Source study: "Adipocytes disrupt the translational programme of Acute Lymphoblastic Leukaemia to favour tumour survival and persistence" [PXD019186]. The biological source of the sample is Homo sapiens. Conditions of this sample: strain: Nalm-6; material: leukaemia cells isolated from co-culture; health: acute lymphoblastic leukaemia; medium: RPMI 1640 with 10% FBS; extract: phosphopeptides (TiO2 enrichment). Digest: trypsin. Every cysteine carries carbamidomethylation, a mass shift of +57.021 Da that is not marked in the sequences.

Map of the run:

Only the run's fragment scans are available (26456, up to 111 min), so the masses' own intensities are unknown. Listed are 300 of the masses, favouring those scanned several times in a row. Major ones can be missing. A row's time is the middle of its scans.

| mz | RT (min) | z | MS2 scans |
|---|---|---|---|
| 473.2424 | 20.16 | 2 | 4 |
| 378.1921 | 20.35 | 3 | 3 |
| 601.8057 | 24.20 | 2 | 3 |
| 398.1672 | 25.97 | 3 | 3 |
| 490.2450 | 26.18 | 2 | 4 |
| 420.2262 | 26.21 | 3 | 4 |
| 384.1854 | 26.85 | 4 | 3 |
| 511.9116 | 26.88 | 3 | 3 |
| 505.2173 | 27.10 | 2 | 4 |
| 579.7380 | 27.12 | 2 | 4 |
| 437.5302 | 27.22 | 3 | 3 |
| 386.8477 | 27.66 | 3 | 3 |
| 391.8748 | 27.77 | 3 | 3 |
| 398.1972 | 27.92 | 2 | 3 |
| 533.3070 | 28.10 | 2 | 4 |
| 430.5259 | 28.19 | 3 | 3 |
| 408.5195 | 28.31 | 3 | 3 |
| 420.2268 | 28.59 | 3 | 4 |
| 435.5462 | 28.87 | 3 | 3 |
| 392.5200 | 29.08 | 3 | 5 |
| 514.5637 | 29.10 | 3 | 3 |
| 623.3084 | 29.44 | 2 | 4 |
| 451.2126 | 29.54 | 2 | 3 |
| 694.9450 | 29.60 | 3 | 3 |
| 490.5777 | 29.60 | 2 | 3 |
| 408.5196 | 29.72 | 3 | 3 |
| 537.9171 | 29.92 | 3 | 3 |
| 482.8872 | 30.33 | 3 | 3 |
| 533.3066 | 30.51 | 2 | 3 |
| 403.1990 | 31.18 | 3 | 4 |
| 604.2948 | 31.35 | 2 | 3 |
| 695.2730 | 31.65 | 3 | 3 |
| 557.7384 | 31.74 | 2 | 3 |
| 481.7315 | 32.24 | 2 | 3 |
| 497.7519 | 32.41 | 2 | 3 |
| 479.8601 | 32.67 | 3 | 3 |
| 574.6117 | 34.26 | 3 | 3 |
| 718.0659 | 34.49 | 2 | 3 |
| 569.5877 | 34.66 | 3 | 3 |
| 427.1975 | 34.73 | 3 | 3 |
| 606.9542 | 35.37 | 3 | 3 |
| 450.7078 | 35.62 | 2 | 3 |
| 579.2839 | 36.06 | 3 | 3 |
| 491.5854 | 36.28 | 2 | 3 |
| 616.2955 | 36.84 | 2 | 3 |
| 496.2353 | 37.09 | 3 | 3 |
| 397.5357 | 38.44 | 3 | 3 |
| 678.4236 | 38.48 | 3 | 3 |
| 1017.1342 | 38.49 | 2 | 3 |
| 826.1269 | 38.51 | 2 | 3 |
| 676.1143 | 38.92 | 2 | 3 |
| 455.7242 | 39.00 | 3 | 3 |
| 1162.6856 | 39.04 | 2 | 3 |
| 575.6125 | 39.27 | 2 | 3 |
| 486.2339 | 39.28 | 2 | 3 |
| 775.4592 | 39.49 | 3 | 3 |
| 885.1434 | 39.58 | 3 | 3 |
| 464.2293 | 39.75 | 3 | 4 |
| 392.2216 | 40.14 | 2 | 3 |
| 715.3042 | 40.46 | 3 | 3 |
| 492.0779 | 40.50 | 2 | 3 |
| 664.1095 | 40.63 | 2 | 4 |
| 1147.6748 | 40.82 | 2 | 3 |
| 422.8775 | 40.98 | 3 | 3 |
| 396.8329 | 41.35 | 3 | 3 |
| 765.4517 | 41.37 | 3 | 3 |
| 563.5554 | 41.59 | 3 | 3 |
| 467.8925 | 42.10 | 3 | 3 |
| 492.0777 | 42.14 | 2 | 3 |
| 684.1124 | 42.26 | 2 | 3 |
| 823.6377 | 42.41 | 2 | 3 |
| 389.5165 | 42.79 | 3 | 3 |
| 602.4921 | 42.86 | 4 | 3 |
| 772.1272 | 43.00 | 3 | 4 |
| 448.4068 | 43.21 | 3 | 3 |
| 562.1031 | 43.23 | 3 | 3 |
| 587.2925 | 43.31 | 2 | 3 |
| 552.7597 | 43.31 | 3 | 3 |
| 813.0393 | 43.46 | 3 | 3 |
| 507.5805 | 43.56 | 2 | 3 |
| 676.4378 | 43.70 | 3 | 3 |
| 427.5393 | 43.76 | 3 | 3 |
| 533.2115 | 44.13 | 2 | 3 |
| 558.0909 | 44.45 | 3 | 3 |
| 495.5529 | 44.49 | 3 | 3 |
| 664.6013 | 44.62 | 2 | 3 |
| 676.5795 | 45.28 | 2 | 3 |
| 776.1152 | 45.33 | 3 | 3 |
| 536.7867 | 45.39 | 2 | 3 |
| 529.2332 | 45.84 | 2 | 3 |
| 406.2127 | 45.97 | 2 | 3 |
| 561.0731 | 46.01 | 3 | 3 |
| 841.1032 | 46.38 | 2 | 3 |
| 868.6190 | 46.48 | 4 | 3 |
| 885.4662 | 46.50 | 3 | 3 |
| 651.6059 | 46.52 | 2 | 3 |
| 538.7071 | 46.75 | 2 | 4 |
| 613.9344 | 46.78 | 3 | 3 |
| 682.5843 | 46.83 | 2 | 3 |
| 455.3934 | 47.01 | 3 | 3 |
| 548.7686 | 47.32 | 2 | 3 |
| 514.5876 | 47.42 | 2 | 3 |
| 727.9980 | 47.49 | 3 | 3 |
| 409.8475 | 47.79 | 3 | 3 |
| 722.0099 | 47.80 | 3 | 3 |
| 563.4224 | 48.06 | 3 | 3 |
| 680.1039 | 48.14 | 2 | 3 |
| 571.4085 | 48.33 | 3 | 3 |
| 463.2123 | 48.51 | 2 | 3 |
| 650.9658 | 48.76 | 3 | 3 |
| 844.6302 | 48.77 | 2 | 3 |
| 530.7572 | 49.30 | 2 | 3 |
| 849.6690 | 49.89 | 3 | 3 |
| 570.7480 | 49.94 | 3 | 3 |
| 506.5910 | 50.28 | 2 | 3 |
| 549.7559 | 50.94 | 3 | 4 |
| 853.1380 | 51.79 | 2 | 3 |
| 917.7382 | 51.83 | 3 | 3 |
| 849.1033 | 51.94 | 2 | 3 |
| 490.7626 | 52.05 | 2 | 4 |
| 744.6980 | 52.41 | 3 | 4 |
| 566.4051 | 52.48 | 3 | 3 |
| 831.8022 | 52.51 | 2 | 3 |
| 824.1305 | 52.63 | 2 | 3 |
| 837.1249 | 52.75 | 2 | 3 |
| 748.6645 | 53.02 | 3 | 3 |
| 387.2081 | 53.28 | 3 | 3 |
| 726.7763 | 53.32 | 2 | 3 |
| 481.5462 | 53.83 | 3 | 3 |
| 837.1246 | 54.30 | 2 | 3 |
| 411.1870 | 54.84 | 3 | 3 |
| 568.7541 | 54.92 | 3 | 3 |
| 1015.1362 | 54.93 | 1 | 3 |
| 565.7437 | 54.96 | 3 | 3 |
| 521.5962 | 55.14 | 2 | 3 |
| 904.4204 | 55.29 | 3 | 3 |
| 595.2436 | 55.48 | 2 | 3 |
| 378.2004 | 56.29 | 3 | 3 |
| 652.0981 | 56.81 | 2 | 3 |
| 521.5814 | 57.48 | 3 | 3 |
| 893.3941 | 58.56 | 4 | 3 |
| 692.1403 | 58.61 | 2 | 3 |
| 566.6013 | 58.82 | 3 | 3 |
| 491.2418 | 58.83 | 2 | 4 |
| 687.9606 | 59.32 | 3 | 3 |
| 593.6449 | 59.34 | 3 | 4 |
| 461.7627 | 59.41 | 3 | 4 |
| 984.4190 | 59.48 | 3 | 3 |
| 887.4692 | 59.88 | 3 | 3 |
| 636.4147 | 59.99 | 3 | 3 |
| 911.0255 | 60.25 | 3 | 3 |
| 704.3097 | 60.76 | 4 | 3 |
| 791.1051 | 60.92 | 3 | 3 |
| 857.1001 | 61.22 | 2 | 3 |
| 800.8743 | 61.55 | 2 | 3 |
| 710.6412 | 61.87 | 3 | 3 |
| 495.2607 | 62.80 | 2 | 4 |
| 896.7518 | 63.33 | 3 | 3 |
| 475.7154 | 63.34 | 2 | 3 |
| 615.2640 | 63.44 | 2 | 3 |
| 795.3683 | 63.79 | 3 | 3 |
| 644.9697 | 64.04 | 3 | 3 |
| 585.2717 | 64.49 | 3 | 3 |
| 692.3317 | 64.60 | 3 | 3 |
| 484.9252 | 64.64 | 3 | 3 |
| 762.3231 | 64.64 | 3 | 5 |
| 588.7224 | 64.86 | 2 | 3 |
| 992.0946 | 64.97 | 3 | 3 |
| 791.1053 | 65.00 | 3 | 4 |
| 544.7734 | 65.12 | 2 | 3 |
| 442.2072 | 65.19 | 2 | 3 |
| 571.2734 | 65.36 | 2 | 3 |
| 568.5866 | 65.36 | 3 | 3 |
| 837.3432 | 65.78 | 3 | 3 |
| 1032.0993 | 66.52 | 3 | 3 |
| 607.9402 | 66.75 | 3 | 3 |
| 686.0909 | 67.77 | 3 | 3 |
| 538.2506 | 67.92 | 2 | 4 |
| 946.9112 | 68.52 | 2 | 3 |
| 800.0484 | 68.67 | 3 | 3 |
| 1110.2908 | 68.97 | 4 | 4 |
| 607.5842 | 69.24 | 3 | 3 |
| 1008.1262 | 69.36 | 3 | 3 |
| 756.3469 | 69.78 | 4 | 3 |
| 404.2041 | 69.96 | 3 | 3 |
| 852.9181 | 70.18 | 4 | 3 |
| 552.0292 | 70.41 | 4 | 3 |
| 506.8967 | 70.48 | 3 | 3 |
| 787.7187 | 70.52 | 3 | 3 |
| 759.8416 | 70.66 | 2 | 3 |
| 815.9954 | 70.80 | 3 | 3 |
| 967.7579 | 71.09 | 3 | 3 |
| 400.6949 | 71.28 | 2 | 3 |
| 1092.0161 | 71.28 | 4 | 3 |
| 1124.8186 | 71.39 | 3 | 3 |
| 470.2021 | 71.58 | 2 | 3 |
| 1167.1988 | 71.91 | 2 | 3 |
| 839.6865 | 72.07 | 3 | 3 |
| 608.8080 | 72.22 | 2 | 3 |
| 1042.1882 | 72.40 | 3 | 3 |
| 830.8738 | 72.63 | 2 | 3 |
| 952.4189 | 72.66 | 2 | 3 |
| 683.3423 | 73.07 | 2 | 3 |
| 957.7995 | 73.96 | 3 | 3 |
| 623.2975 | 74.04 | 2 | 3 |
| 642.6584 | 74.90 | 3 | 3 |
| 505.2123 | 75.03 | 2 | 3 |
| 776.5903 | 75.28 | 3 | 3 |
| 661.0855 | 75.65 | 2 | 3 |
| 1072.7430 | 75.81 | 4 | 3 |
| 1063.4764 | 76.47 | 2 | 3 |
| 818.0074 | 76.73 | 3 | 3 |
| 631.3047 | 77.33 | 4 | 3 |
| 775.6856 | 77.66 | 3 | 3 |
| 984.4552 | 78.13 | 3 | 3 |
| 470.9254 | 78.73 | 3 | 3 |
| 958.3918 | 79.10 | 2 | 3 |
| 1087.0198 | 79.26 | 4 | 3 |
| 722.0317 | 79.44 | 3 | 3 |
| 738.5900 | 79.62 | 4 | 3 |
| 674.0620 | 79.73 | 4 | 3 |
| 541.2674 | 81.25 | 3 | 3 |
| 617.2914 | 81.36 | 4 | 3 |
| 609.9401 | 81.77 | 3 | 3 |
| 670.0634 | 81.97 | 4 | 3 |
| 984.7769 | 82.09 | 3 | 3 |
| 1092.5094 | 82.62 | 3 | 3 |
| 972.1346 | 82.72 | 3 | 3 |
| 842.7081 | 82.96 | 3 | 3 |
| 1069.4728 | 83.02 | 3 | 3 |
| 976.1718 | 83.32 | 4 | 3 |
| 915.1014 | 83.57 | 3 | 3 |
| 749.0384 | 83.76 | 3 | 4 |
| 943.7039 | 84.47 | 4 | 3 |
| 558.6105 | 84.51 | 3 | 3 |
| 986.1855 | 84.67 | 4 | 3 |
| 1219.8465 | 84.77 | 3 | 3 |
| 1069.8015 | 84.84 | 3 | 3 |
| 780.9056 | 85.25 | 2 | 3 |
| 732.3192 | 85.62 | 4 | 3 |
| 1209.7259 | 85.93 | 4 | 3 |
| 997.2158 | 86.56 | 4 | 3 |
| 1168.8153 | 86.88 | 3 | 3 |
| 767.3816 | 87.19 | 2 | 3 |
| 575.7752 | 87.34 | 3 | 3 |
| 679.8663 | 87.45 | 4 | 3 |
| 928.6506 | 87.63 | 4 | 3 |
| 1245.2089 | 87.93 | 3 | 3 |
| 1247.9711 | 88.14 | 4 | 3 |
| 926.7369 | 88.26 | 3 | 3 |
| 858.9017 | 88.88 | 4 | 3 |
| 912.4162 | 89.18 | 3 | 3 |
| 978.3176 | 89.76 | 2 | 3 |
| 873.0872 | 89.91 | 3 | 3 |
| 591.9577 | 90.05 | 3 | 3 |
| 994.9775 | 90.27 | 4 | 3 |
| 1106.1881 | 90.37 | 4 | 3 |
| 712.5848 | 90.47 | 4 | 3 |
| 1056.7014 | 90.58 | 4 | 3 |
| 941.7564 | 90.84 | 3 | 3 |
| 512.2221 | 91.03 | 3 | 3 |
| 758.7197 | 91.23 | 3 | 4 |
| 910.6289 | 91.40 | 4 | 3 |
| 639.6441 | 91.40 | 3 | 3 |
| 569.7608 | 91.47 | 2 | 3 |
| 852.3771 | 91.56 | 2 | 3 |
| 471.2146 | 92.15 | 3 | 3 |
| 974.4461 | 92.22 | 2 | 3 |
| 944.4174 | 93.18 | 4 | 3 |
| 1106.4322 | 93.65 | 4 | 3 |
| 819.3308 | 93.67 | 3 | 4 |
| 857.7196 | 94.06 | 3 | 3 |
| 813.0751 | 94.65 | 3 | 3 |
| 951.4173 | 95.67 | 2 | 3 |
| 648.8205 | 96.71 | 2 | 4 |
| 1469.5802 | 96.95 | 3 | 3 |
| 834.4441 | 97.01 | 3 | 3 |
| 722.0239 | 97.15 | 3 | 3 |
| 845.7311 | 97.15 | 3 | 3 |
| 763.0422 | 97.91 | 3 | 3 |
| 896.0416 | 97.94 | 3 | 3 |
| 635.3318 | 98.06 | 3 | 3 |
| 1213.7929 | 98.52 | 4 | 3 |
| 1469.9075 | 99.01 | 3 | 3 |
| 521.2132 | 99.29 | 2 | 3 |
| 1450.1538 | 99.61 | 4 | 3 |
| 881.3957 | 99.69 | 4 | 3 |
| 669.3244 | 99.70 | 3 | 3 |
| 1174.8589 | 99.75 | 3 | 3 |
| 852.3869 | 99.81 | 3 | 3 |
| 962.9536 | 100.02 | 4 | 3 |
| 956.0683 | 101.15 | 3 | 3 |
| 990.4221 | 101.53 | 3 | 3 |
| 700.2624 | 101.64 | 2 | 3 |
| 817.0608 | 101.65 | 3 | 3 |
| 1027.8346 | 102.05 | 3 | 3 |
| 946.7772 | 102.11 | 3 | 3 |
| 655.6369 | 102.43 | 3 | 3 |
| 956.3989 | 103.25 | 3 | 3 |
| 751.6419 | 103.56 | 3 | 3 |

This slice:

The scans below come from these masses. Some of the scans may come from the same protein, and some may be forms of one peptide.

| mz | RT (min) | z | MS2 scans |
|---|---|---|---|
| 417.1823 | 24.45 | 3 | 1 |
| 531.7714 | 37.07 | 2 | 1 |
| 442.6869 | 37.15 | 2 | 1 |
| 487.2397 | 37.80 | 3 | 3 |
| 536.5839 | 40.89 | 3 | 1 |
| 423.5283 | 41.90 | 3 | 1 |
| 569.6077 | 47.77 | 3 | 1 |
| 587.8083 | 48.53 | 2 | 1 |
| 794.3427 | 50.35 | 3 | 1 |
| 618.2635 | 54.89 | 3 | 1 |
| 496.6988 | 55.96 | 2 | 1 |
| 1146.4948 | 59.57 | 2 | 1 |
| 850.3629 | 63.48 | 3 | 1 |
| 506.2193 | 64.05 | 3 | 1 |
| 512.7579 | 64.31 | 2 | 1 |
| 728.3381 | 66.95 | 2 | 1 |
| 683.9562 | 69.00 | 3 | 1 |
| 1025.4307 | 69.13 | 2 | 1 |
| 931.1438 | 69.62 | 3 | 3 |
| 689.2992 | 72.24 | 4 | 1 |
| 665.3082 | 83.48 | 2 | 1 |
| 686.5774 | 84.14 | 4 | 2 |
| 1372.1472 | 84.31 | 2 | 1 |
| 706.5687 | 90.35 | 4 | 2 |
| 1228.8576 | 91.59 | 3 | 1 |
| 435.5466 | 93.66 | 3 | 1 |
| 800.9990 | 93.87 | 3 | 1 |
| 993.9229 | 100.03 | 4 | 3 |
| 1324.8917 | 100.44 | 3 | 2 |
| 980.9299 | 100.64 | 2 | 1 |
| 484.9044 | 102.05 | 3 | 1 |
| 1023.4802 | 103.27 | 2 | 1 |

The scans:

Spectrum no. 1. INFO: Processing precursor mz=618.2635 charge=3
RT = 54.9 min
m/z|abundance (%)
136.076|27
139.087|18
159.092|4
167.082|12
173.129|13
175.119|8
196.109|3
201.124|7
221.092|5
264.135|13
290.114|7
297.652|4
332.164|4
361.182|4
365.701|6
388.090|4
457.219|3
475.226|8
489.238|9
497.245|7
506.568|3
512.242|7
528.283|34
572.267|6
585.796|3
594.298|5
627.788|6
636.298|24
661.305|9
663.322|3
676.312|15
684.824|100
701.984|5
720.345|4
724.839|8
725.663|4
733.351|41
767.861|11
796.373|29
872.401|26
Plausible peptides:
1) YGS[+79.9663]PPQRDPNWNGER, probability 99%
Interpreted peaks: 136.076 is imm Y | 159.092 is imm W | 175.119 is y1 | 221.092 is b2 | 290.114 is b3-98 | 361.182 is y3 | 388.090 is b3 | 457.219 is y4-18 | 475.226 is y4 | 489.238 is y12^3+ | 497.245 is int(PQRD) | 572.267 is y9^2+ | 594.298 is int(PPQRD) | 627.788 is y10-17^2+ | 636.298 is y10^2+ | 661.305 is y5 | 676.312 is y11-17^2+ | 684.824 is y11^2+ | 724.839 is y12-17^2+ | 733.351 is y12^2+ | 767.861 is y13-98^2+ | 796.373 is y14-98^2+ | 872.401 is y7

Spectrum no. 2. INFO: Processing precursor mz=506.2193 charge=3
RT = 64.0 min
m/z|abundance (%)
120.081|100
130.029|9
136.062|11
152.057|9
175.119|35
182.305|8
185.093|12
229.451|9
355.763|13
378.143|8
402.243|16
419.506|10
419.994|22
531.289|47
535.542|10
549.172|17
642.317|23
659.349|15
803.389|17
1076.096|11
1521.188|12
Plausible peptides:
1) SPS[+79.9663]GSAFGSQENLR, probability 55%
2) S[+79.9663]PSGSAFGSQENLR, probability 20%
3) SPSGS[+79.9663]AFGSQENLR, probability 15%
Positional isomers that this scan does not fully resolve.
Interpreted peaks for the first candidate: 120.081 is imm F | 175.119 is y1 | 185.093 is b2 | 402.243 is y3 | 531.289 is y4 | 549.172 is b6-18 | 642.317 is y5-17 | 659.349 is y5

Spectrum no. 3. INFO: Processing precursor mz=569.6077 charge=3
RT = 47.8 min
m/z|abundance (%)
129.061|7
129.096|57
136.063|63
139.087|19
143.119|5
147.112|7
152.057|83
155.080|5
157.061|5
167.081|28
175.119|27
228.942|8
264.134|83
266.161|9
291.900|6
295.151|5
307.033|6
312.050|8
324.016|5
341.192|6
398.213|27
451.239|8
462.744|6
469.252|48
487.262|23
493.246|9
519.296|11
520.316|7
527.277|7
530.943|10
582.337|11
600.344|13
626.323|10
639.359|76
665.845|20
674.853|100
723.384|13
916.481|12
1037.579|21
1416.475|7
Plausible peptides:
1) SS[+79.9663]SEAKPTSLGLAGGHK, probability 45%
2) S[+79.9663]SSEAKPTSLGLAGGHK, probability 40%
3) SSS[+79.9663]EAKPTSLGLAGGHK, probability 10%
Positional isomers that this scan does not fully resolve.
Interpreted peaks for the first candidate: 147.112 is y1 | 157.061 is b2-98 | 266.161 is y2-18 | 341.192 is y3 | 398.213 is y4 | 469.252 is y5 | 519.296 is y11^2+ | 582.337 is y6 | 639.359 is y7 | 674.853 is y14-17^2+ | 1037.579 is y11

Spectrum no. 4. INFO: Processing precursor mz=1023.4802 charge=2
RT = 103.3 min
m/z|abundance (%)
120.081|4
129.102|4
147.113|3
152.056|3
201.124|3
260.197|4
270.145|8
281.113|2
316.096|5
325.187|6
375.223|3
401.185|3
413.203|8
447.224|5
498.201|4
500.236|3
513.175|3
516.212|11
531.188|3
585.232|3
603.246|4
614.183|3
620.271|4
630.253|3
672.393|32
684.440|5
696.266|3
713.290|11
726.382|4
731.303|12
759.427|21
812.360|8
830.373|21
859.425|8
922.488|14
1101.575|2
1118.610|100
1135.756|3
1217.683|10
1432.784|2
Plausible peptides:
1) SLS[+79.9663]MDSQVPVYSPSIDLK, probability 90%
2) S[+79.9663]LSMDSQVPVYSPSIDLK, probability 5%
Positional isomers that this scan does not fully resolve.
Interpreted peaks for the first candidate: 129.102 is y1-18 | 147.113 is y1 | 201.124 is b2 | 260.197 is y2 | 270.145 is b3-98 | 325.187 is int(QVP) | 375.223 is y3 | 401.185 is b4-98 | 413.203 is int(PSID) | 447.224 is int(PVYS) | 516.212 is b5-98 | 603.246 is b6-98 | 614.183 is b5 | 672.393 is y6 | 731.303 is b7-98 | 759.427 is y7 | 830.373 is b8-98 | 922.488 is y8 | 1101.575 is y10-17 | 1118.610 is y10 | 1217.683 is y11

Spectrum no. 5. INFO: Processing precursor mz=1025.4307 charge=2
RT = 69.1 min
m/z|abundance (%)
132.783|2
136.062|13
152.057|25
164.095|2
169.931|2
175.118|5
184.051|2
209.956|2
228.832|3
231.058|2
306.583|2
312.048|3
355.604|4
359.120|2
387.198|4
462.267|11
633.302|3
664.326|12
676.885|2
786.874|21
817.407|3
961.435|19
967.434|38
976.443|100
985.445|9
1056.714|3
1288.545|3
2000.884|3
Plausible peptides:
1) YSEPRPWS[+79.9663]STDSDSSLR, probability 85%
Interpreted peaks: 175.118 is y1 | 462.267 is y4 | 633.302 is b5 | 664.326 is y6 | 786.874 is y14-98^2+ | 967.434 is y9 | 976.443 is precursor-98^2+ | 985.445 is b8-98

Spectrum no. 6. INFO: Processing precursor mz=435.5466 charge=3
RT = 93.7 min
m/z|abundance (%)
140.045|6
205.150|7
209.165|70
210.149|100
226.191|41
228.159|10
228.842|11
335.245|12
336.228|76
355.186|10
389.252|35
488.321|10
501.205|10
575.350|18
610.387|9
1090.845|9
Plausible peptides:
1) ASSFS[+79.9663]GISVLTR, probability 35%
2) ASS[+79.9663]FSGISVLTR, probability 30%
3) AS[+79.9663]SFSGISVLTR, probability 25%
Positional isomers that this scan does not fully resolve.
Interpreted peaks for the first candidate: 389.252 is y3 | 488.321 is y4 | 575.350 is y5

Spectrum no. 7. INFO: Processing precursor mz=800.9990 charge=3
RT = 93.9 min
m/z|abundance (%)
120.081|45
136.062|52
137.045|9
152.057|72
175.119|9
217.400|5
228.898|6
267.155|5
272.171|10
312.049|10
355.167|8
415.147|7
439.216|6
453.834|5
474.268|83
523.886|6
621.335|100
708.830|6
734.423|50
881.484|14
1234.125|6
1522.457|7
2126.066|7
Plausible peptides:
1) ESTDGSTNSNSS[+79.9663]DGTFIFPTTR, probability 15%
2) ESTDGSTNSNS[+79.9663]SDGTFIFPTTR, probability 10%
3) ESTDGSTNS[+79.9663]NSSDGTFIFPTTR, probability 5%
4) ESTDGSTNSNSSDGT[+79.9663]FIFPTTR, probability 5%
Positional isomers that this scan does not fully resolve.
Interpreted peaks for the first candidate: 120.081 is imm F | 175.119 is y1 | 415.147 is b4-18 | 474.268 is y4 | 621.335 is y5 | 734.423 is y6 | 881.484 is y7

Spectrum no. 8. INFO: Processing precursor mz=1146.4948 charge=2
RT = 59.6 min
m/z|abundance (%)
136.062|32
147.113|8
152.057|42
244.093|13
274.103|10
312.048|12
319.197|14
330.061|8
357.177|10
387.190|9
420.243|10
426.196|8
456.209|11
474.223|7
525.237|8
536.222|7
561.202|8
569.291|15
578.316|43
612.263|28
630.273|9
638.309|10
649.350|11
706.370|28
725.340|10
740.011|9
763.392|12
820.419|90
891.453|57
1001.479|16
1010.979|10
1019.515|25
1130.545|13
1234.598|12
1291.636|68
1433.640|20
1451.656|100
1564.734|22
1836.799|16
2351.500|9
Plausible peptides:
1) SSSIS[+79.9663]GEICGSQQAGGGAGTTTAK, probability 35%
2) SSS[+79.9663]ISGEICGSQQAGGGAGTTTAK, probability 30%
3) SS[+79.9663]SISGEICGSQQAGGGAGTTTAK, probability 20%
4) S[+79.9663]SSISGEICGSQQAGGGAGTTTAK, probability 10%
Positional isomers that this scan does not fully resolve.
Interpreted peaks for the first candidate: 147.113 is y1 | 244.093 is b3-18 | 319.197 is y3 | 357.177 is b4-18 | 420.243 is y4 | 578.316 is y6 | 630.273 is b7-98 | 649.350 is y7 | 706.370 is y8 | 763.392 is y9 | 820.419 is y10 | 891.453 is y11 | 1019.515 is y12 | 1130.545 is y13-17 | 1234.598 is y14 | 1291.636 is y15 | 1433.640 is y16-18 | 1451.656 is y16 | 1564.734 is y17

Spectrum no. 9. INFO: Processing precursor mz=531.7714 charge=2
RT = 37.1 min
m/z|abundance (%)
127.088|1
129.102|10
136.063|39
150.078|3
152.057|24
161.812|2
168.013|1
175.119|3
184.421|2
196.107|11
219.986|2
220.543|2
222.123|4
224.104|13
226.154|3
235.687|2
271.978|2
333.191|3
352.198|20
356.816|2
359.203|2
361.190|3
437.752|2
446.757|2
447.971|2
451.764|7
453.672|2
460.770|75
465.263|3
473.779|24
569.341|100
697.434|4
Plausible peptides:
1) T[+79.9663]SPKPLPSR, probability 55%
2) TS[+79.9663]PKPLPSR, probability 40%
Positional isomers that this scan does not fully resolve.
Interpreted peaks for the first candidate: 175.119 is y1 | 359.203 is y3 | 569.341 is y5 | 697.434 is y6

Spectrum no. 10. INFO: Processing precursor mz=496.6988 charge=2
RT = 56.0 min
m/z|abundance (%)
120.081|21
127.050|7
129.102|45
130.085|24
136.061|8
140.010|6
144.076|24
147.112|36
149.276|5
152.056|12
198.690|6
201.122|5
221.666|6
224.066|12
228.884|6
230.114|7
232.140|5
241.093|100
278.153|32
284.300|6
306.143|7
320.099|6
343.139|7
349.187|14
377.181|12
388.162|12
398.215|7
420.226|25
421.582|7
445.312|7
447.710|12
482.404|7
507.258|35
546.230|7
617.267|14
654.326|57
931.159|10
Plausible peptides:
1) S[+79.9663]GNFSAAMK, probability 99%
Interpreted peaks: 120.081 is imm F | 127.050 is b2-98 | 129.102 is y1-18 | 130.085 is y1-17 | 140.010 is a1 | 147.112 is y1 | 230.114 is int(SAA) | 241.093 is b3-98 | 278.153 is y2 | 306.143 is int(FSA) | 349.187 is y3 | 377.181 is int(FSAA) | 388.162 is b4-98 | 420.226 is y4 | 447.710 is precursor-98^2+ | 507.258 is y5 | 546.230 is b6-98 | 617.267 is b7-98 | 654.326 is y6

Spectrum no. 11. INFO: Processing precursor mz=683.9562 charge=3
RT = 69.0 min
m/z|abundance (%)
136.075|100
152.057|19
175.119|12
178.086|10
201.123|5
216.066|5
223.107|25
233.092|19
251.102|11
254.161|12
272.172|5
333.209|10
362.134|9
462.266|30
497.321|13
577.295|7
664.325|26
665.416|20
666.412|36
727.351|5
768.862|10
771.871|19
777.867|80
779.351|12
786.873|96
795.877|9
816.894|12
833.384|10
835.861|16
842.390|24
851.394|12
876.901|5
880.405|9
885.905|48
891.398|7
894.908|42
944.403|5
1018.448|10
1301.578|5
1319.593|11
The same neutral mass as scan 5, at another charge and at about the same time. The peaks in common include scan 5's y1, y4 and y6.
Plausible peptides:
1) YSEPRPWS[+79.9663]STDSDSSLR, probability 55%
2) YSEPRPWSS[+79.9663]TDSDSSLR, probability 40%
Positional isomers that this scan does not fully resolve.
Interpreted peaks for the first candidate: 136.075 is imm Y | 175.119 is y1 | 201.123 is int(SL) | 223.107 is a2 | 233.092 is b2-18 | 251.102 is b2 | 254.161 is int(PR) | 362.134 is b3-18 | 462.266 is y4 | 577.295 is y5 | 664.325 is y6 | 779.351 is y7 | 786.873 is y14-98^2+ | 835.861 is y14^2+ | 851.394 is y15-98^2+ | 880.405 is y8 | 894.908 is y16-98^2+ | 1319.593 is y12-98

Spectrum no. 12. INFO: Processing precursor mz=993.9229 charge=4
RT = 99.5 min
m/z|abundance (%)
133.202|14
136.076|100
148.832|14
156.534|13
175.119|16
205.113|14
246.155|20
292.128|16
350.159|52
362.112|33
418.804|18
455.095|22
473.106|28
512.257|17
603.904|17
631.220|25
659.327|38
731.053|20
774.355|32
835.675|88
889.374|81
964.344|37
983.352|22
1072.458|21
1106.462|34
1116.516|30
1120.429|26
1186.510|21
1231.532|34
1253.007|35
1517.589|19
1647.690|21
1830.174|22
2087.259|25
Plausible peptides:
1) AGPTLTDENGDDLGLPPS[+79.9663]PGDTSYYQDQVDDFHEAR, probability 60%
2) AGPTLTDENGDDLGLPPSPGDTS[+79.9663]YYQDQVDDFHEAR, probability 15%
3) AGPTLTDENGDDLGLPPSPGDT[+79.9663]SYYQDQVDDFHEAR, probability 5%
Positional isomers that this scan does not fully resolve.
Interpreted peaks for the first candidate: 136.076 is imm Y | 175.119 is y1 | 246.155 is y2 | 362.112 is int(PPS[+79.9663]) | 512.257 is y4 | 659.327 is y5 | 774.355 is y6 | 889.374 is y7 | 1106.462 is y29^3+ | 1116.516 is y9 | 1231.532 is y10

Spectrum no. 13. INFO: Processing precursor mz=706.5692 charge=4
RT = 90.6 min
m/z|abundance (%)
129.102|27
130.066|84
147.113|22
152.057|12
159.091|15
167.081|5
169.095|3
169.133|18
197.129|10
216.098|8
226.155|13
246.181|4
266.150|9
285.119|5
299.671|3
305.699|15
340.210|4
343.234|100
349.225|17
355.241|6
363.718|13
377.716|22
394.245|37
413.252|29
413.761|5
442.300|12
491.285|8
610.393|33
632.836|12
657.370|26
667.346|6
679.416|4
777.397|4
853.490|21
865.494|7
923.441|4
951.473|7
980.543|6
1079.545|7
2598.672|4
Plausible peptides:
1) KPPAPPS[+79.9663]PVQSQS[+79.9663]PSTNWS[+79.9663]PAVPVK, probability 85%
2) KPPAPPS[+79.9663]PVQS[+79.9663]QSPSTNWS[+79.9663]PAVPVK, probability 10%
Positional isomers that this scan does not fully resolve.
Interpreted peaks for the first candidate: 129.102 is y1-18 | 147.113 is y1 | 159.091 is imm W | 169.095 is int(PA) | 169.133 is int(PV-28) | 197.129 is int(PV) | 216.098 is int(QS) | 226.155 is b2 | 246.181 is y2 | 266.150 is int(PPA) | 305.699 is y6^2+ | 340.210 is y7-98^2+ | 343.234 is y3 | 377.716 is b8-98^2+ | 394.245 is b4 | 442.300 is y4 | 491.285 is b10-98^2+ | 610.393 is y6 | 632.836 is y12-98^2+ | 657.370 is b7-98 | 679.416 is y7-98 | 777.397 is y7 | 853.490 is b9-98 | 865.494 is y8-98 | 951.473 is b9

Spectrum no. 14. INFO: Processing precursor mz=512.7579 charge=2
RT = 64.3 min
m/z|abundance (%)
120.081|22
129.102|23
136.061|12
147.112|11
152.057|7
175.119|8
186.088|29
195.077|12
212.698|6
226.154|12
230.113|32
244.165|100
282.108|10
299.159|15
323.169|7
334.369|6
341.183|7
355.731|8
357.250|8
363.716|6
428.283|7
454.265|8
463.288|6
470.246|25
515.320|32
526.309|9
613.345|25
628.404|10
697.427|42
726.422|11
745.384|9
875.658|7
Plausible peptides:
1) TQS[+79.9663]LSALPK, probability 99%
Interpreted peaks: 129.102 is y1-18 | 147.112 is y1 | 226.154 is y2-18 | 230.113 is b2 | 244.165 is y2 | 357.250 is y3 | 428.283 is y4 | 515.320 is y5 | 628.404 is y6 | 697.427 is y7-98

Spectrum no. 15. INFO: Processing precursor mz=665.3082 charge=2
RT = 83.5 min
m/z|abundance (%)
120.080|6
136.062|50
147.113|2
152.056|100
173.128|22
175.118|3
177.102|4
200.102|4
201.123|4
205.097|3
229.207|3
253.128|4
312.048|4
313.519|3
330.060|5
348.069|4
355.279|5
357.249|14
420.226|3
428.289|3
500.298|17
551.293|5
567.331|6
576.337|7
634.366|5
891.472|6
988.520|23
Plausible peptides:
1) SLES[+79.9663]GSNFAPLK, probability 60%
2) SLESGS[+79.9663]NFAPLK, probability 25%
Positional isomers that this scan does not fully resolve.
Interpreted peaks for the first candidate: 120.080 is imm F | 147.113 is y1 | 173.128 is a2 | 201.123 is b2 | 357.249 is y3 | 428.289 is y4

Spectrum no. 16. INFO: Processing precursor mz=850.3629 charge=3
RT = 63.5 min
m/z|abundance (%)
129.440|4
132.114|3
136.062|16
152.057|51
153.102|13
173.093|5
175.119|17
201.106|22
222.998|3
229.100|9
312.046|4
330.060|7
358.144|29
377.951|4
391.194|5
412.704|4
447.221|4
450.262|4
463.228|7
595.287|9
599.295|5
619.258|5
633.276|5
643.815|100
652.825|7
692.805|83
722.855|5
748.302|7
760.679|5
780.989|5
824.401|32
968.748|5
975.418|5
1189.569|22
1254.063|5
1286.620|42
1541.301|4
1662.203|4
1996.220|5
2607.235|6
Plausible peptides:
1) ATPMEFQDSSAPPAQS[+79.9663]PQHATDR, probability 90%
Interpreted peaks: 173.093 is b2 | 175.119 is y1 | 201.106 is int(PM-28) | 229.100 is int(PM) | 358.144 is int(PME) | 391.194 is y3 | 412.704 is y7^2+ | 595.287 is y11-98^2+ | 599.295 is y5 | 643.815 is y12-98^2+ | 692.805 is y12^2+ | 722.855 is y14-98^2+ | 748.302 is int(PMEFQD) | 824.401 is y7 | 1189.569 is y11-98 | 1286.620 is y12-98

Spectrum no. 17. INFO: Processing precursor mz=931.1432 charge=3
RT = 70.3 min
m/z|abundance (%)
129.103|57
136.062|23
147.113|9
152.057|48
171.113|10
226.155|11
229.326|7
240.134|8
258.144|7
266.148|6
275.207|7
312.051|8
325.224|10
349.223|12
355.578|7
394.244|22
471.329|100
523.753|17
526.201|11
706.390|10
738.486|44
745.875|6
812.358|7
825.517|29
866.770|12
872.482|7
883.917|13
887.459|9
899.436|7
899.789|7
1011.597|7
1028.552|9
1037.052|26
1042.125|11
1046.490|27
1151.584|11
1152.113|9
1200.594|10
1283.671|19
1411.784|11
Plausible peptides:
1) KPPAPPSPVQSQSPS[+79.9663]TNWSPAVPVKK, probability 30%
2) KPPAPPS[+79.9663]PVQSQSPSTNWSPAVPVKK, probability 25%
3) KPPAPPSPVQSQSPST[+79.9663]NWSPAVPVKK, probability 15%
4) KPPAPPSPVQSQS[+79.9663]PSTNWSPAVPVKK, probability 15%
Positional isomers that this scan does not fully resolve.
Interpreted peaks for the first candidate: 129.103 is y1-18 | 147.113 is y1 | 226.155 is b2 | 266.148 is int(PPA) | 275.207 is y2 | 325.224 is int(PVK) | 394.244 is b4 | 471.329 is y4 | 738.486 is y7 | 745.875 is y13^2+ | 825.517 is y8 | 1011.597 is y9 | 1283.671 is b13-18

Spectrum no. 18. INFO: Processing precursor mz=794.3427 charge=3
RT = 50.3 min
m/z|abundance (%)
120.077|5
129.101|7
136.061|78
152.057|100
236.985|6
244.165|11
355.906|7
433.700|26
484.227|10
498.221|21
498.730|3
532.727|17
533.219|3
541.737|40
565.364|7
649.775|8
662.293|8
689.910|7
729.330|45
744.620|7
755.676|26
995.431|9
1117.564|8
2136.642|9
Plausible peptides:
1) DRTCPVHESPSGIDTSETS[+79.9663]PK selected as M+1, probability 30%
2) DRTCPVHESPSGIDTS[+79.9663]ETSPK selected as M+1, probability 25%
3) DRTCPVHESPSGIDT[+79.9663]SETSPK selected as M+1, probability 15%
4) DRTCPVHESPSGIDTSET[+79.9663]SPK selected as M+1, probability 10%
Positional isomers that this scan does not fully resolve.
Interpreted peaks for the first candidate: 129.101 is y1-18 | 244.165 is y2 | 433.700 is b7^2+ | 498.221 is b8^2+ | 532.727 is b9-18^2+ | 533.219 is b4 | 541.737 is b9^2+ | 649.775 is y12^2+ | 662.293 is b12^2+ | 729.330 is b6 | 995.431 is b8

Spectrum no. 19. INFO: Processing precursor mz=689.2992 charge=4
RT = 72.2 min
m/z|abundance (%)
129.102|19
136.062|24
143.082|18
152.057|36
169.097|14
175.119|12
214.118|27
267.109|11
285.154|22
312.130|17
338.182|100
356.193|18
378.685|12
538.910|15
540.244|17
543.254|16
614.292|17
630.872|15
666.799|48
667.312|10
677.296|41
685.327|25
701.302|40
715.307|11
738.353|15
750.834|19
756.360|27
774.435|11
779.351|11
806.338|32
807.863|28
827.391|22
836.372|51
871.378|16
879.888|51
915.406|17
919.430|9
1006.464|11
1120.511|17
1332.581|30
Plausible peptides:
1) GGGSAAAAAAAAASGGGVS[+79.9663]PDNSIEHSDYR, probability 99%
Interpreted peaks: 143.082 is int(AA) | 175.119 is y1 | 214.118 is int(AAA) | 267.109 is int(EH) | 285.154 is int(AAAA) | 312.130 is b5-18 | 338.182 is y2 | 540.244 is y4 | 543.254 is b8 | 614.292 is b9 | 666.799 is y11^2+ | 667.312 is b10-18 | 677.296 is y5 | 685.327 is b10 | 701.302 is y12-98^2+ | 738.353 is b11-18 | 750.834 is y13-98^2+ | 756.360 is b11 | 779.351 is y14-98^2+ | 806.338 is y6 | 807.863 is y15-98^2+ | 827.391 is b12 | 836.372 is y16-98^2+ | 879.888 is y17-98^2+ | 915.406 is y18-98^2+ | 919.430 is y7 | 1006.464 is y8 | 1120.511 is y9 | 1332.581 is y11

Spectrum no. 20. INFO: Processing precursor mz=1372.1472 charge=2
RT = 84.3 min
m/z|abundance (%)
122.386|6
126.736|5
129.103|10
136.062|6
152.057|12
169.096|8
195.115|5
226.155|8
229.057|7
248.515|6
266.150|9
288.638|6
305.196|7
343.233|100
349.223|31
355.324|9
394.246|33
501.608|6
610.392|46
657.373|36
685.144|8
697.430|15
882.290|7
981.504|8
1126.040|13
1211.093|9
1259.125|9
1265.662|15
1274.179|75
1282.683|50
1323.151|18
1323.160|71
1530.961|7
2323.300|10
Against scan 13, this peptide measures about 79.97 Da lighter. Recurring here: scan 13's b2, b4, y3 and y6. Moved by the same mass: scan 13's y7 to 697.430.
Plausible peptides:
1) KPPAPPS[+79.9663]PVQSQS[+79.9663]PSTNWSPAVPVK, probability 65%
2) KPPAPPS[+79.9663]PVQS[+79.9663]QSPSTNWSPAVPVK, probability 20%
Positional isomers that this scan does not fully resolve.
Interpreted peaks for the first candidate: 129.103 is y1-18 | 169.096 is int(PA) | 195.115 is int(PP) | 226.155 is b2 | 266.150 is int(PPA) | 305.196 is b3-18 | 343.233 is y3 | 394.246 is b4 | 610.392 is y6 | 657.373 is b7-98 | 697.430 is y7 | 1259.125 is y24-98^2+ | 1265.662 is y12-17 | 1282.683 is y12 | 1323.160 is precursor-98^2+

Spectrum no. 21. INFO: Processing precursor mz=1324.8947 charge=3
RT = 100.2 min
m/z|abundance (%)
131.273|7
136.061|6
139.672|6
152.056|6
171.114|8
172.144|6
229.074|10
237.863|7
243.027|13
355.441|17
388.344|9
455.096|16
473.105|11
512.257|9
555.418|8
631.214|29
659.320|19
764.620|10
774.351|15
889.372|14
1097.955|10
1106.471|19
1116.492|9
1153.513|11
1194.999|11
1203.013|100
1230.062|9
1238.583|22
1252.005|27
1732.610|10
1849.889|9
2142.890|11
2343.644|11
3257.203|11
Plausible peptides:
1) AGPTLTDENGDDLGLPPS[+79.9663]PGDTSYYQDQVDDFHEAR, probability 50%
Interpreted peaks: 512.257 is y4 | 659.320 is y5 | 774.351 is y6 | 889.372 is y7 | 1106.471 is y19-98^2+ | 1116.492 is y9 | 2142.890 is y18

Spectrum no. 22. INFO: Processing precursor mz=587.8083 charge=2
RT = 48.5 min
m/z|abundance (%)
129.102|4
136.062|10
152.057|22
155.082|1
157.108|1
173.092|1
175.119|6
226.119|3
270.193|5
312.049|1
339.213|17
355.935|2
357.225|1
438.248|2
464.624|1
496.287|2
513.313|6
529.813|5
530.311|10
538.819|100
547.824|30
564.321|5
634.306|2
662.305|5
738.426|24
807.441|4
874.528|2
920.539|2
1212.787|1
Plausible peptides:
1) RLS[+79.9663]PQPQIR, probability 99%
Interpreted peaks: 157.108 is y1-18 | 175.119 is y1 | 226.119 is int(PQ) | 270.193 is b2 | 339.213 is b3-98 | 496.287 is y4-17 | 513.313 is y4 | 538.819 is precursor-98^2+ | 564.321 is b5-98 | 634.306 is a5 | 662.305 is b5 | 738.426 is y6 | 807.441 is y7-98 | 920.539 is y8-98

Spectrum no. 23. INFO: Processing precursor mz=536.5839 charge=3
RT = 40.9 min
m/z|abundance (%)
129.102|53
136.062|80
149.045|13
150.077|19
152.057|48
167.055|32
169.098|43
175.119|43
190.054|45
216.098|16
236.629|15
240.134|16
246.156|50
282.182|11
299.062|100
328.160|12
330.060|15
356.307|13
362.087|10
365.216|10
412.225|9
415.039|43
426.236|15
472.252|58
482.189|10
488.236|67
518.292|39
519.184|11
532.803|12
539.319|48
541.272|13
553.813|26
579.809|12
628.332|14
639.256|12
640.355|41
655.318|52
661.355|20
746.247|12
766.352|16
Plausible peptides:
1) KEPAITSQNS[+79.9663]PEAR, probability 99%
Interpreted peaks: 169.098 is b3-18^2+ | 175.119 is y1 | 236.629 is y4^2+ | 240.134 is b2-18 | 246.156 is y2 | 282.182 is int(PAI) | 328.160 is y6-98^2+ | 426.236 is b4 | 472.252 is y4 | 539.319 is b5 | 541.272 is y5-98 | 639.256 is y5 | 655.318 is y6-98

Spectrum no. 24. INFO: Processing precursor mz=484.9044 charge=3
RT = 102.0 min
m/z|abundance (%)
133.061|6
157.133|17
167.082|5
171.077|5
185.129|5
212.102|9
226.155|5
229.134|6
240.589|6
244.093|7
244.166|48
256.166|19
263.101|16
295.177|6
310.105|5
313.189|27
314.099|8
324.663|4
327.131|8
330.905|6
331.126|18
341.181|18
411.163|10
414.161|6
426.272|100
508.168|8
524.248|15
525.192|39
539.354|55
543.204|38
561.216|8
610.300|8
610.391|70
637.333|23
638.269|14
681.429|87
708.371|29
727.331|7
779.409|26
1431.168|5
Plausible peptides:
1) ESDQTLAALLS[+79.9663]PK, probability 99%
Interpreted peaks: 157.133 is int(LA-28) | 185.129 is int(LA) | 226.155 is y2-18 | 244.093 is int(DQ) | 244.166 is y2 | 256.166 is int(LAA) | 313.189 is y3-98 | 314.099 is b3-18 | 331.126 is int(SDQ) | 411.163 is y3 | 426.272 is y4-98 | 524.248 is y4 | 539.354 is y5-98 | 543.204 is b5-18 | 561.216 is b5 | 610.300 is y11-17^2+ | 610.391 is y6-98 | 637.333 is y5 | 681.429 is y7-98 | 708.371 is y6 | 727.331 is b7-18 | 779.409 is y7

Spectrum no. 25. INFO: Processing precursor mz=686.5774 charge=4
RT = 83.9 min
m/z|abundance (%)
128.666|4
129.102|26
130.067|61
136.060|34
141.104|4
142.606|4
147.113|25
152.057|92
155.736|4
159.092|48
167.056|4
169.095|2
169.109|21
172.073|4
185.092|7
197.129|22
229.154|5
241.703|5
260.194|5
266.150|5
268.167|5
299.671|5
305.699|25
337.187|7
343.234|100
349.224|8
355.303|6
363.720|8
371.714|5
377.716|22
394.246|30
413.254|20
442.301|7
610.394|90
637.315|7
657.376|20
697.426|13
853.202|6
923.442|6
Compared with scan 13, the neutral mass is about 79.97 Da lighter. Shared peaks include scan 13's b4, y1, y3, y4, y6 and y6^2+. Shifted by that mass: that scan's y7 to 697.426.
Plausible peptides:
1) KPPAPPS[+79.9663]PVQSQS[+79.9663]PSTNWSPAVPVK, probability 55%
2) KPPAPPS[+79.9663]PVQS[+79.9663]QSPSTNWSPAVPVK, probability 10%
3) KPPAPPS[+79.9663]PVQSQSPS[+79.9663]TNWSPAVPVK, probability 10%
4) KPPAPPS[+79.9663]PVQSQSPST[+79.9663]NWSPAVPVK, probability 5%
Positional isomers that this scan does not fully resolve.
Interpreted peaks for the first candidate: 129.102 is y1-18 | 147.113 is y1 | 159.092 is imm W | 185.092 is int(PS) | 197.129 is int(PV) | 229.154 is y2-17 | 266.150 is int(PPA) | 268.167 is int(PAV) | 305.699 is y6^2+ | 343.234 is y3 | 377.716 is b8-98^2+ | 394.246 is b4 | 442.301 is y4 | 610.394 is y6 | 657.376 is b7-98 | 697.426 is y7

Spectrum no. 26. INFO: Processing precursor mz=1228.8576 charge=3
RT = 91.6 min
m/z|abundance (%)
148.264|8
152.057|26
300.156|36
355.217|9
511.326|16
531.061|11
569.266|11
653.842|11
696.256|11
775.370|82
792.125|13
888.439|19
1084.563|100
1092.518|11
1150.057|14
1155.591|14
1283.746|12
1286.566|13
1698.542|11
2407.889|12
Plausible peptides:
1) LADLEEESESWDNS[+79.9663]EAEEEEKAPVLPESTEGR, probability 20%
2) LADLEEESES[+79.9663]WDNSEAEEEEKAPVLPESTEGR, probability 20%
3) LADLEEES[+79.9663]ESWDNSEAEEEEKAPVLPESTEGR, probability 20%
Positional isomers that this scan does not fully resolve.
Interpreted peaks for the first candidate: 300.156 is b3 | 775.370 is y7 | 888.439 is y8 | 1084.563 is y10 | 1155.591 is y11

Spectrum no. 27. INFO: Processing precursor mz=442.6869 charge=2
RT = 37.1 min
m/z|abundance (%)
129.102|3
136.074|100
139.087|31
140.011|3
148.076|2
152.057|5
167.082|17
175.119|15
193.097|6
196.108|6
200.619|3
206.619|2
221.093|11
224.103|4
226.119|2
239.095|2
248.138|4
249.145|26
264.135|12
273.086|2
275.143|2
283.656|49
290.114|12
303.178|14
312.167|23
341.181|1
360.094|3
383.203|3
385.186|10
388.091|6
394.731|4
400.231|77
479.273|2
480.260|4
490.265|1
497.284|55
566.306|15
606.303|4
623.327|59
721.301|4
Compared with scan 1, this peptide measures about 968.41 Da lighter. The peaks in common include that scan's b2, b3 and y1. Moved by the same mass, divided by the ion's charge: that scan's y12^2+ to 249.145 (y4^2+ here).
Plausible peptides:
1) YGS[+79.9663]PPQR, probability 99%
Interpreted peaks: 136.074 is imm Y | 175.119 is y1 | 193.097 is a2 | 221.093 is b2 | 226.119 is int(PQ) | 249.145 is y4^2+ | 283.656 is y5-98^2+ | 290.114 is b3-98 | 303.178 is y2 | 312.167 is y6-98^2+ | 360.094 is a3 | 383.203 is y3-17 | 388.091 is b3 | 400.231 is y3 | 479.273 is y4-18 | 480.260 is y4-17 | 497.284 is y4 | 566.306 is y5-98 | 623.327 is y6-98 | 721.301 is y6

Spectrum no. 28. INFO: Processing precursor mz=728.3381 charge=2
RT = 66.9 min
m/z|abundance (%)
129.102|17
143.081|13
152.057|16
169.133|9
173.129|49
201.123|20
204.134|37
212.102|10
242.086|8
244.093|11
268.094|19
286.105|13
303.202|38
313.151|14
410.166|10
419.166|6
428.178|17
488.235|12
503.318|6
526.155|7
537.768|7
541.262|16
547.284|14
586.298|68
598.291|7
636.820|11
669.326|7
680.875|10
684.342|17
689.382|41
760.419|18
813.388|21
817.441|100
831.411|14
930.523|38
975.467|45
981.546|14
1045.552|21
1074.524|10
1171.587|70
Plausible peptides:
1) AAS[+79.9663]TDLGAGETVVGK, probability 95%
Interpreted peaks: 129.102 is y1-18 | 143.081 is b2 | 173.129 is int(TV-28) | 201.123 is int(TV) | 204.134 is y2 | 212.102 is b3-98 | 303.202 is y3 | 313.151 is b4-98 | 428.178 is b5-98 | 503.318 is y5 | 526.155 is b5 | 541.262 is b6-98 | 689.382 is y7 | 760.419 is y8 | 817.441 is y9 | 930.523 is y10 | 1045.552 is y11

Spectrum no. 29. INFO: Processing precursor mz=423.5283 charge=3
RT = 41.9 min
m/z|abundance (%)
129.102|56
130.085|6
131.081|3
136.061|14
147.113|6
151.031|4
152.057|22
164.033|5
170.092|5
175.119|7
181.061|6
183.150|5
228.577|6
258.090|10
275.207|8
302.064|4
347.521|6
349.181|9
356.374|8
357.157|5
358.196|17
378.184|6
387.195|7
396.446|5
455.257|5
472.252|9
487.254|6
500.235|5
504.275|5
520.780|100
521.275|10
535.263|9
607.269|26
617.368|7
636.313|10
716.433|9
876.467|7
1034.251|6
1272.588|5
Plausible peptides:
1) S[+79.9663]QPCVLNDKK, probability 90%
Interpreted peaks: 129.102 is y1-18 | 130.085 is y1-17 | 147.113 is y1 | 275.207 is y2 | 487.254 is y8^2+ | 504.275 is y4 | 617.368 is y5 | 716.433 is y6 | 876.467 is y7

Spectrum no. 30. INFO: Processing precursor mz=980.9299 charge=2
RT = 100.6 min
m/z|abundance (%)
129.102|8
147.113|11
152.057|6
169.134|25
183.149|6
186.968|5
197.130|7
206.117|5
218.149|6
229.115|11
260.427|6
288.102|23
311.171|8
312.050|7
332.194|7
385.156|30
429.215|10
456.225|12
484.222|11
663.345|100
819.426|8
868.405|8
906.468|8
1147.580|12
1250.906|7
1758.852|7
Plausible peptides:
1) [+42.0106]-MNPVYS[+79.9663]PGSSGVPYANAK, probability 95%
Interpreted peaks: 129.102 is y1-18 | 147.113 is y1 | 169.134 is int(PV-28) | 197.130 is int(PV) | 218.149 is y2 | 288.102 is b2 | 311.171 is int(NPV) | 332.194 is y3 | 385.156 is b3 | 456.225 is a4 | 484.222 is b4 | 663.345 is y6 | 819.426 is y8 | 906.468 is y9 | 1147.580 is y12

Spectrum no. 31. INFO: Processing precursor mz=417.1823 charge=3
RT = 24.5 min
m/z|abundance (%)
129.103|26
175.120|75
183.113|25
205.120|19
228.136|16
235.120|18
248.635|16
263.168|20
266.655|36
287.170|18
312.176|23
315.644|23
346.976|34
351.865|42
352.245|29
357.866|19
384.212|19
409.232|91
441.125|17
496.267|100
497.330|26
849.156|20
Plausible peptides:
1) LNSS[+79.9663]NSASPHR, probability 35%
2) LNSSNS[+79.9663]ASPHR, probability 35%
3) LNS[+79.9663]SNSASPHR, probability 25%
Positional isomers that this scan does not fully resolve.
Interpreted peaks for the first candidate: 175.120 is y1 | 205.120 is y3^2+ | 228.136 is b2 | 235.120 is int(PH) | 248.635 is y4^2+ | 287.170 is a3 | 312.176 is y2 | 409.232 is y3 | 496.267 is y4

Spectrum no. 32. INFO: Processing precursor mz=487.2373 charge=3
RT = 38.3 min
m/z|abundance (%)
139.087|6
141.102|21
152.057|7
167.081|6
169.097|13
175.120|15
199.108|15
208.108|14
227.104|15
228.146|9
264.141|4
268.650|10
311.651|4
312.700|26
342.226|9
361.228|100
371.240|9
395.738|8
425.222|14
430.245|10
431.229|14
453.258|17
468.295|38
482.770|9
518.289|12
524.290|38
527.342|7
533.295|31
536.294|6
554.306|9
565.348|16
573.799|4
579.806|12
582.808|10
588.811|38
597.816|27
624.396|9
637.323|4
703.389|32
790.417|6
Plausible peptides: not identified

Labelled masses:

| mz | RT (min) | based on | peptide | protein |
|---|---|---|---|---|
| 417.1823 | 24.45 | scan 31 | LNSS[+79.9663]NSASPHR (site uncertain) | RANBP2 |
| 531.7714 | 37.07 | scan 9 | T[+79.9663]SPKPLPSR (site uncertain) | AKNA |
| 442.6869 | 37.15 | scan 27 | YGS[+79.9663]PPQR | CASC3 |
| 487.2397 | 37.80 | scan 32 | unknown | - |
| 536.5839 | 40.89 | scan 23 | KEPAITSQNS[+79.9663]PEAR | TCEA1 |
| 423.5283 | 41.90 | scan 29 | S[+79.9663]QPCVLNDKK | FAM53B |
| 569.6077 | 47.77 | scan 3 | SS[+79.9663]SEAKPTSLGLAGGHK (site uncertain) | CIC |
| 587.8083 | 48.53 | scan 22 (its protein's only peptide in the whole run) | RLS[+79.9663]PQPQIR | CCDC14 (rests on one peptide) |
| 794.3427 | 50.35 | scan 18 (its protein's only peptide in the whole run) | DRTCPVHESPSGIDTSETS[+79.9663]PK selected as M+1 (site uncertain) | GON4L (rests on one peptide) |
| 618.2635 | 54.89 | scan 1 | YGS[+79.9663]PPQRDPNWNGER | CASC3 |
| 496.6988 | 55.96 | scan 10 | S[+79.9663]GNFSAAMK | SON |
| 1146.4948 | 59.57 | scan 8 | SSSIS[+79.9663]GEICGSQQAGGGAGTTTAK (site uncertain) | RIMS3 |
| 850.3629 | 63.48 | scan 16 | ATPMEFQDSSAPPAQS[+79.9663]PQHATDR | AKNA |
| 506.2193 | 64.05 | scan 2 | SPS[+79.9663]GSAFGSQENLR (site uncertain) | DOCK7 |
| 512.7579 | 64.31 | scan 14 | TQS[+79.9663]LSALPK | CIC |
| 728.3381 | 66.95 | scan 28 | AAS[+79.9663]TDLGAGETVVGK | R3HDM1 |
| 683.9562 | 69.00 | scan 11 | YSEPRPWS[+79.9663]STDSDSSLR (site uncertain) | R3HDM1 |
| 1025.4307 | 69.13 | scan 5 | YSEPRPWS[+79.9663]STDSDSSLR | R3HDM1 |
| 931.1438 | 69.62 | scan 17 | KPPAPPSPVQSQSPS[+79.9663]TNWSPAVPVKK (site uncertain) | SRRM1 |
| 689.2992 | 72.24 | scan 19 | GGGSAAAAAAAAASGGGVS[+79.9663]PDNSIEHSDYR | PBX2 |
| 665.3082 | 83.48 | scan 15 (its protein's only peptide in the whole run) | SLES[+79.9663]GSNFAPLK (site uncertain) | TNFAIP3 (rests on one peptide) |
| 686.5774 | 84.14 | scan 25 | KPPAPPS[+79.9663]PVQSQS[+79.9663]PSTNWSPAVPVK (site uncertain) | SRRM1 |
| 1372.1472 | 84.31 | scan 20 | KPPAPPS[+79.9663]PVQSQS[+79.9663]PSTNWSPAVPVK (site uncertain) | SRRM1 |
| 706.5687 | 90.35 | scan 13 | KPPAPPS[+79.9663]PVQSQS[+79.9663]PSTNWS[+79.9663]PAVPVK (site uncertain) | SRRM1 |
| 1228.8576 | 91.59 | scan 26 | LADLEEESESWDNS[+79.9663]EAEEEEKAPVLPESTEGR (only a guess) | FLCN, if the peptide is right |
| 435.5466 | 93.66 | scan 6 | ASSFS[+79.9663]GISVLTR (site uncertain) | R3HDM1 |
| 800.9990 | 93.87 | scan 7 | ESTDGSTNSNSS[+79.9663]DGTFIFPTTR (only a guess) | RIMS3, if the peptide is right |
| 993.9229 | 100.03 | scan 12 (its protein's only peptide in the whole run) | AGPTLTDENGDDLGLPPS[+79.9663]PGDTSYYQDQVDDFHEAR (site uncertain) | UTP3 (rests on one peptide) |
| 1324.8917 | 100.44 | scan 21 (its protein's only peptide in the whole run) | AGPTLTDENGDDLGLPPS[+79.9663]PGDTSYYQDQVDDFHEAR (uncertain) | UTP3, if the peptide is right (rests on one peptide) |
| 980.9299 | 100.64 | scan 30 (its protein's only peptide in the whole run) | [+42.0106]-MNPVYS[+79.9663]PGSSGVPYANAK | FAM168B (rests on one peptide) |
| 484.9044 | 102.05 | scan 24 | ESDQTLAALLS[+79.9663]PK | SON |
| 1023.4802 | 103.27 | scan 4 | SLS[+79.9663]MDSQVPVYSPSIDLK (site uncertain) | ZBTB21 |

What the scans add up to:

- Scans 1 and 27: 2 peptides of Protein CASC3 (CASC3, O15234). These scans cover residues 263-277 of its 703 residues.
- Scans 3 and 14: 2 peptides of Protein capicua homolog (CIC, Q96RK0). These scans cover residues 1080-1088 and 1186-1202 of its 2517 residues.
- Scans 5, 6, 11 and 28: 3 peptides of R3H domain-containing protein 1 (R3HDM1, Q15032). These scans cover residues 354-370, 379-390 and 971-985 of its 1099 residues.
- Scans 9 and 16: 2 peptides of Microtubule organization protein AKNA (AKNA, Q7Z591). These scans cover residues 257-279 and 302-310 of its 1439 residues.
- Scans 10 and 24: 2 peptides of Protein SON (SON, P18583). These scans cover residues 1687-1699 and 2357-2365 of its 2426 residues.
- Scans 13, 17, 20 and 25: 2 peptides of Serine/arginine repetitive matrix protein 1 (SRRM1, Q8IYB3). These scans cover residues 763-788 of its 904 residues.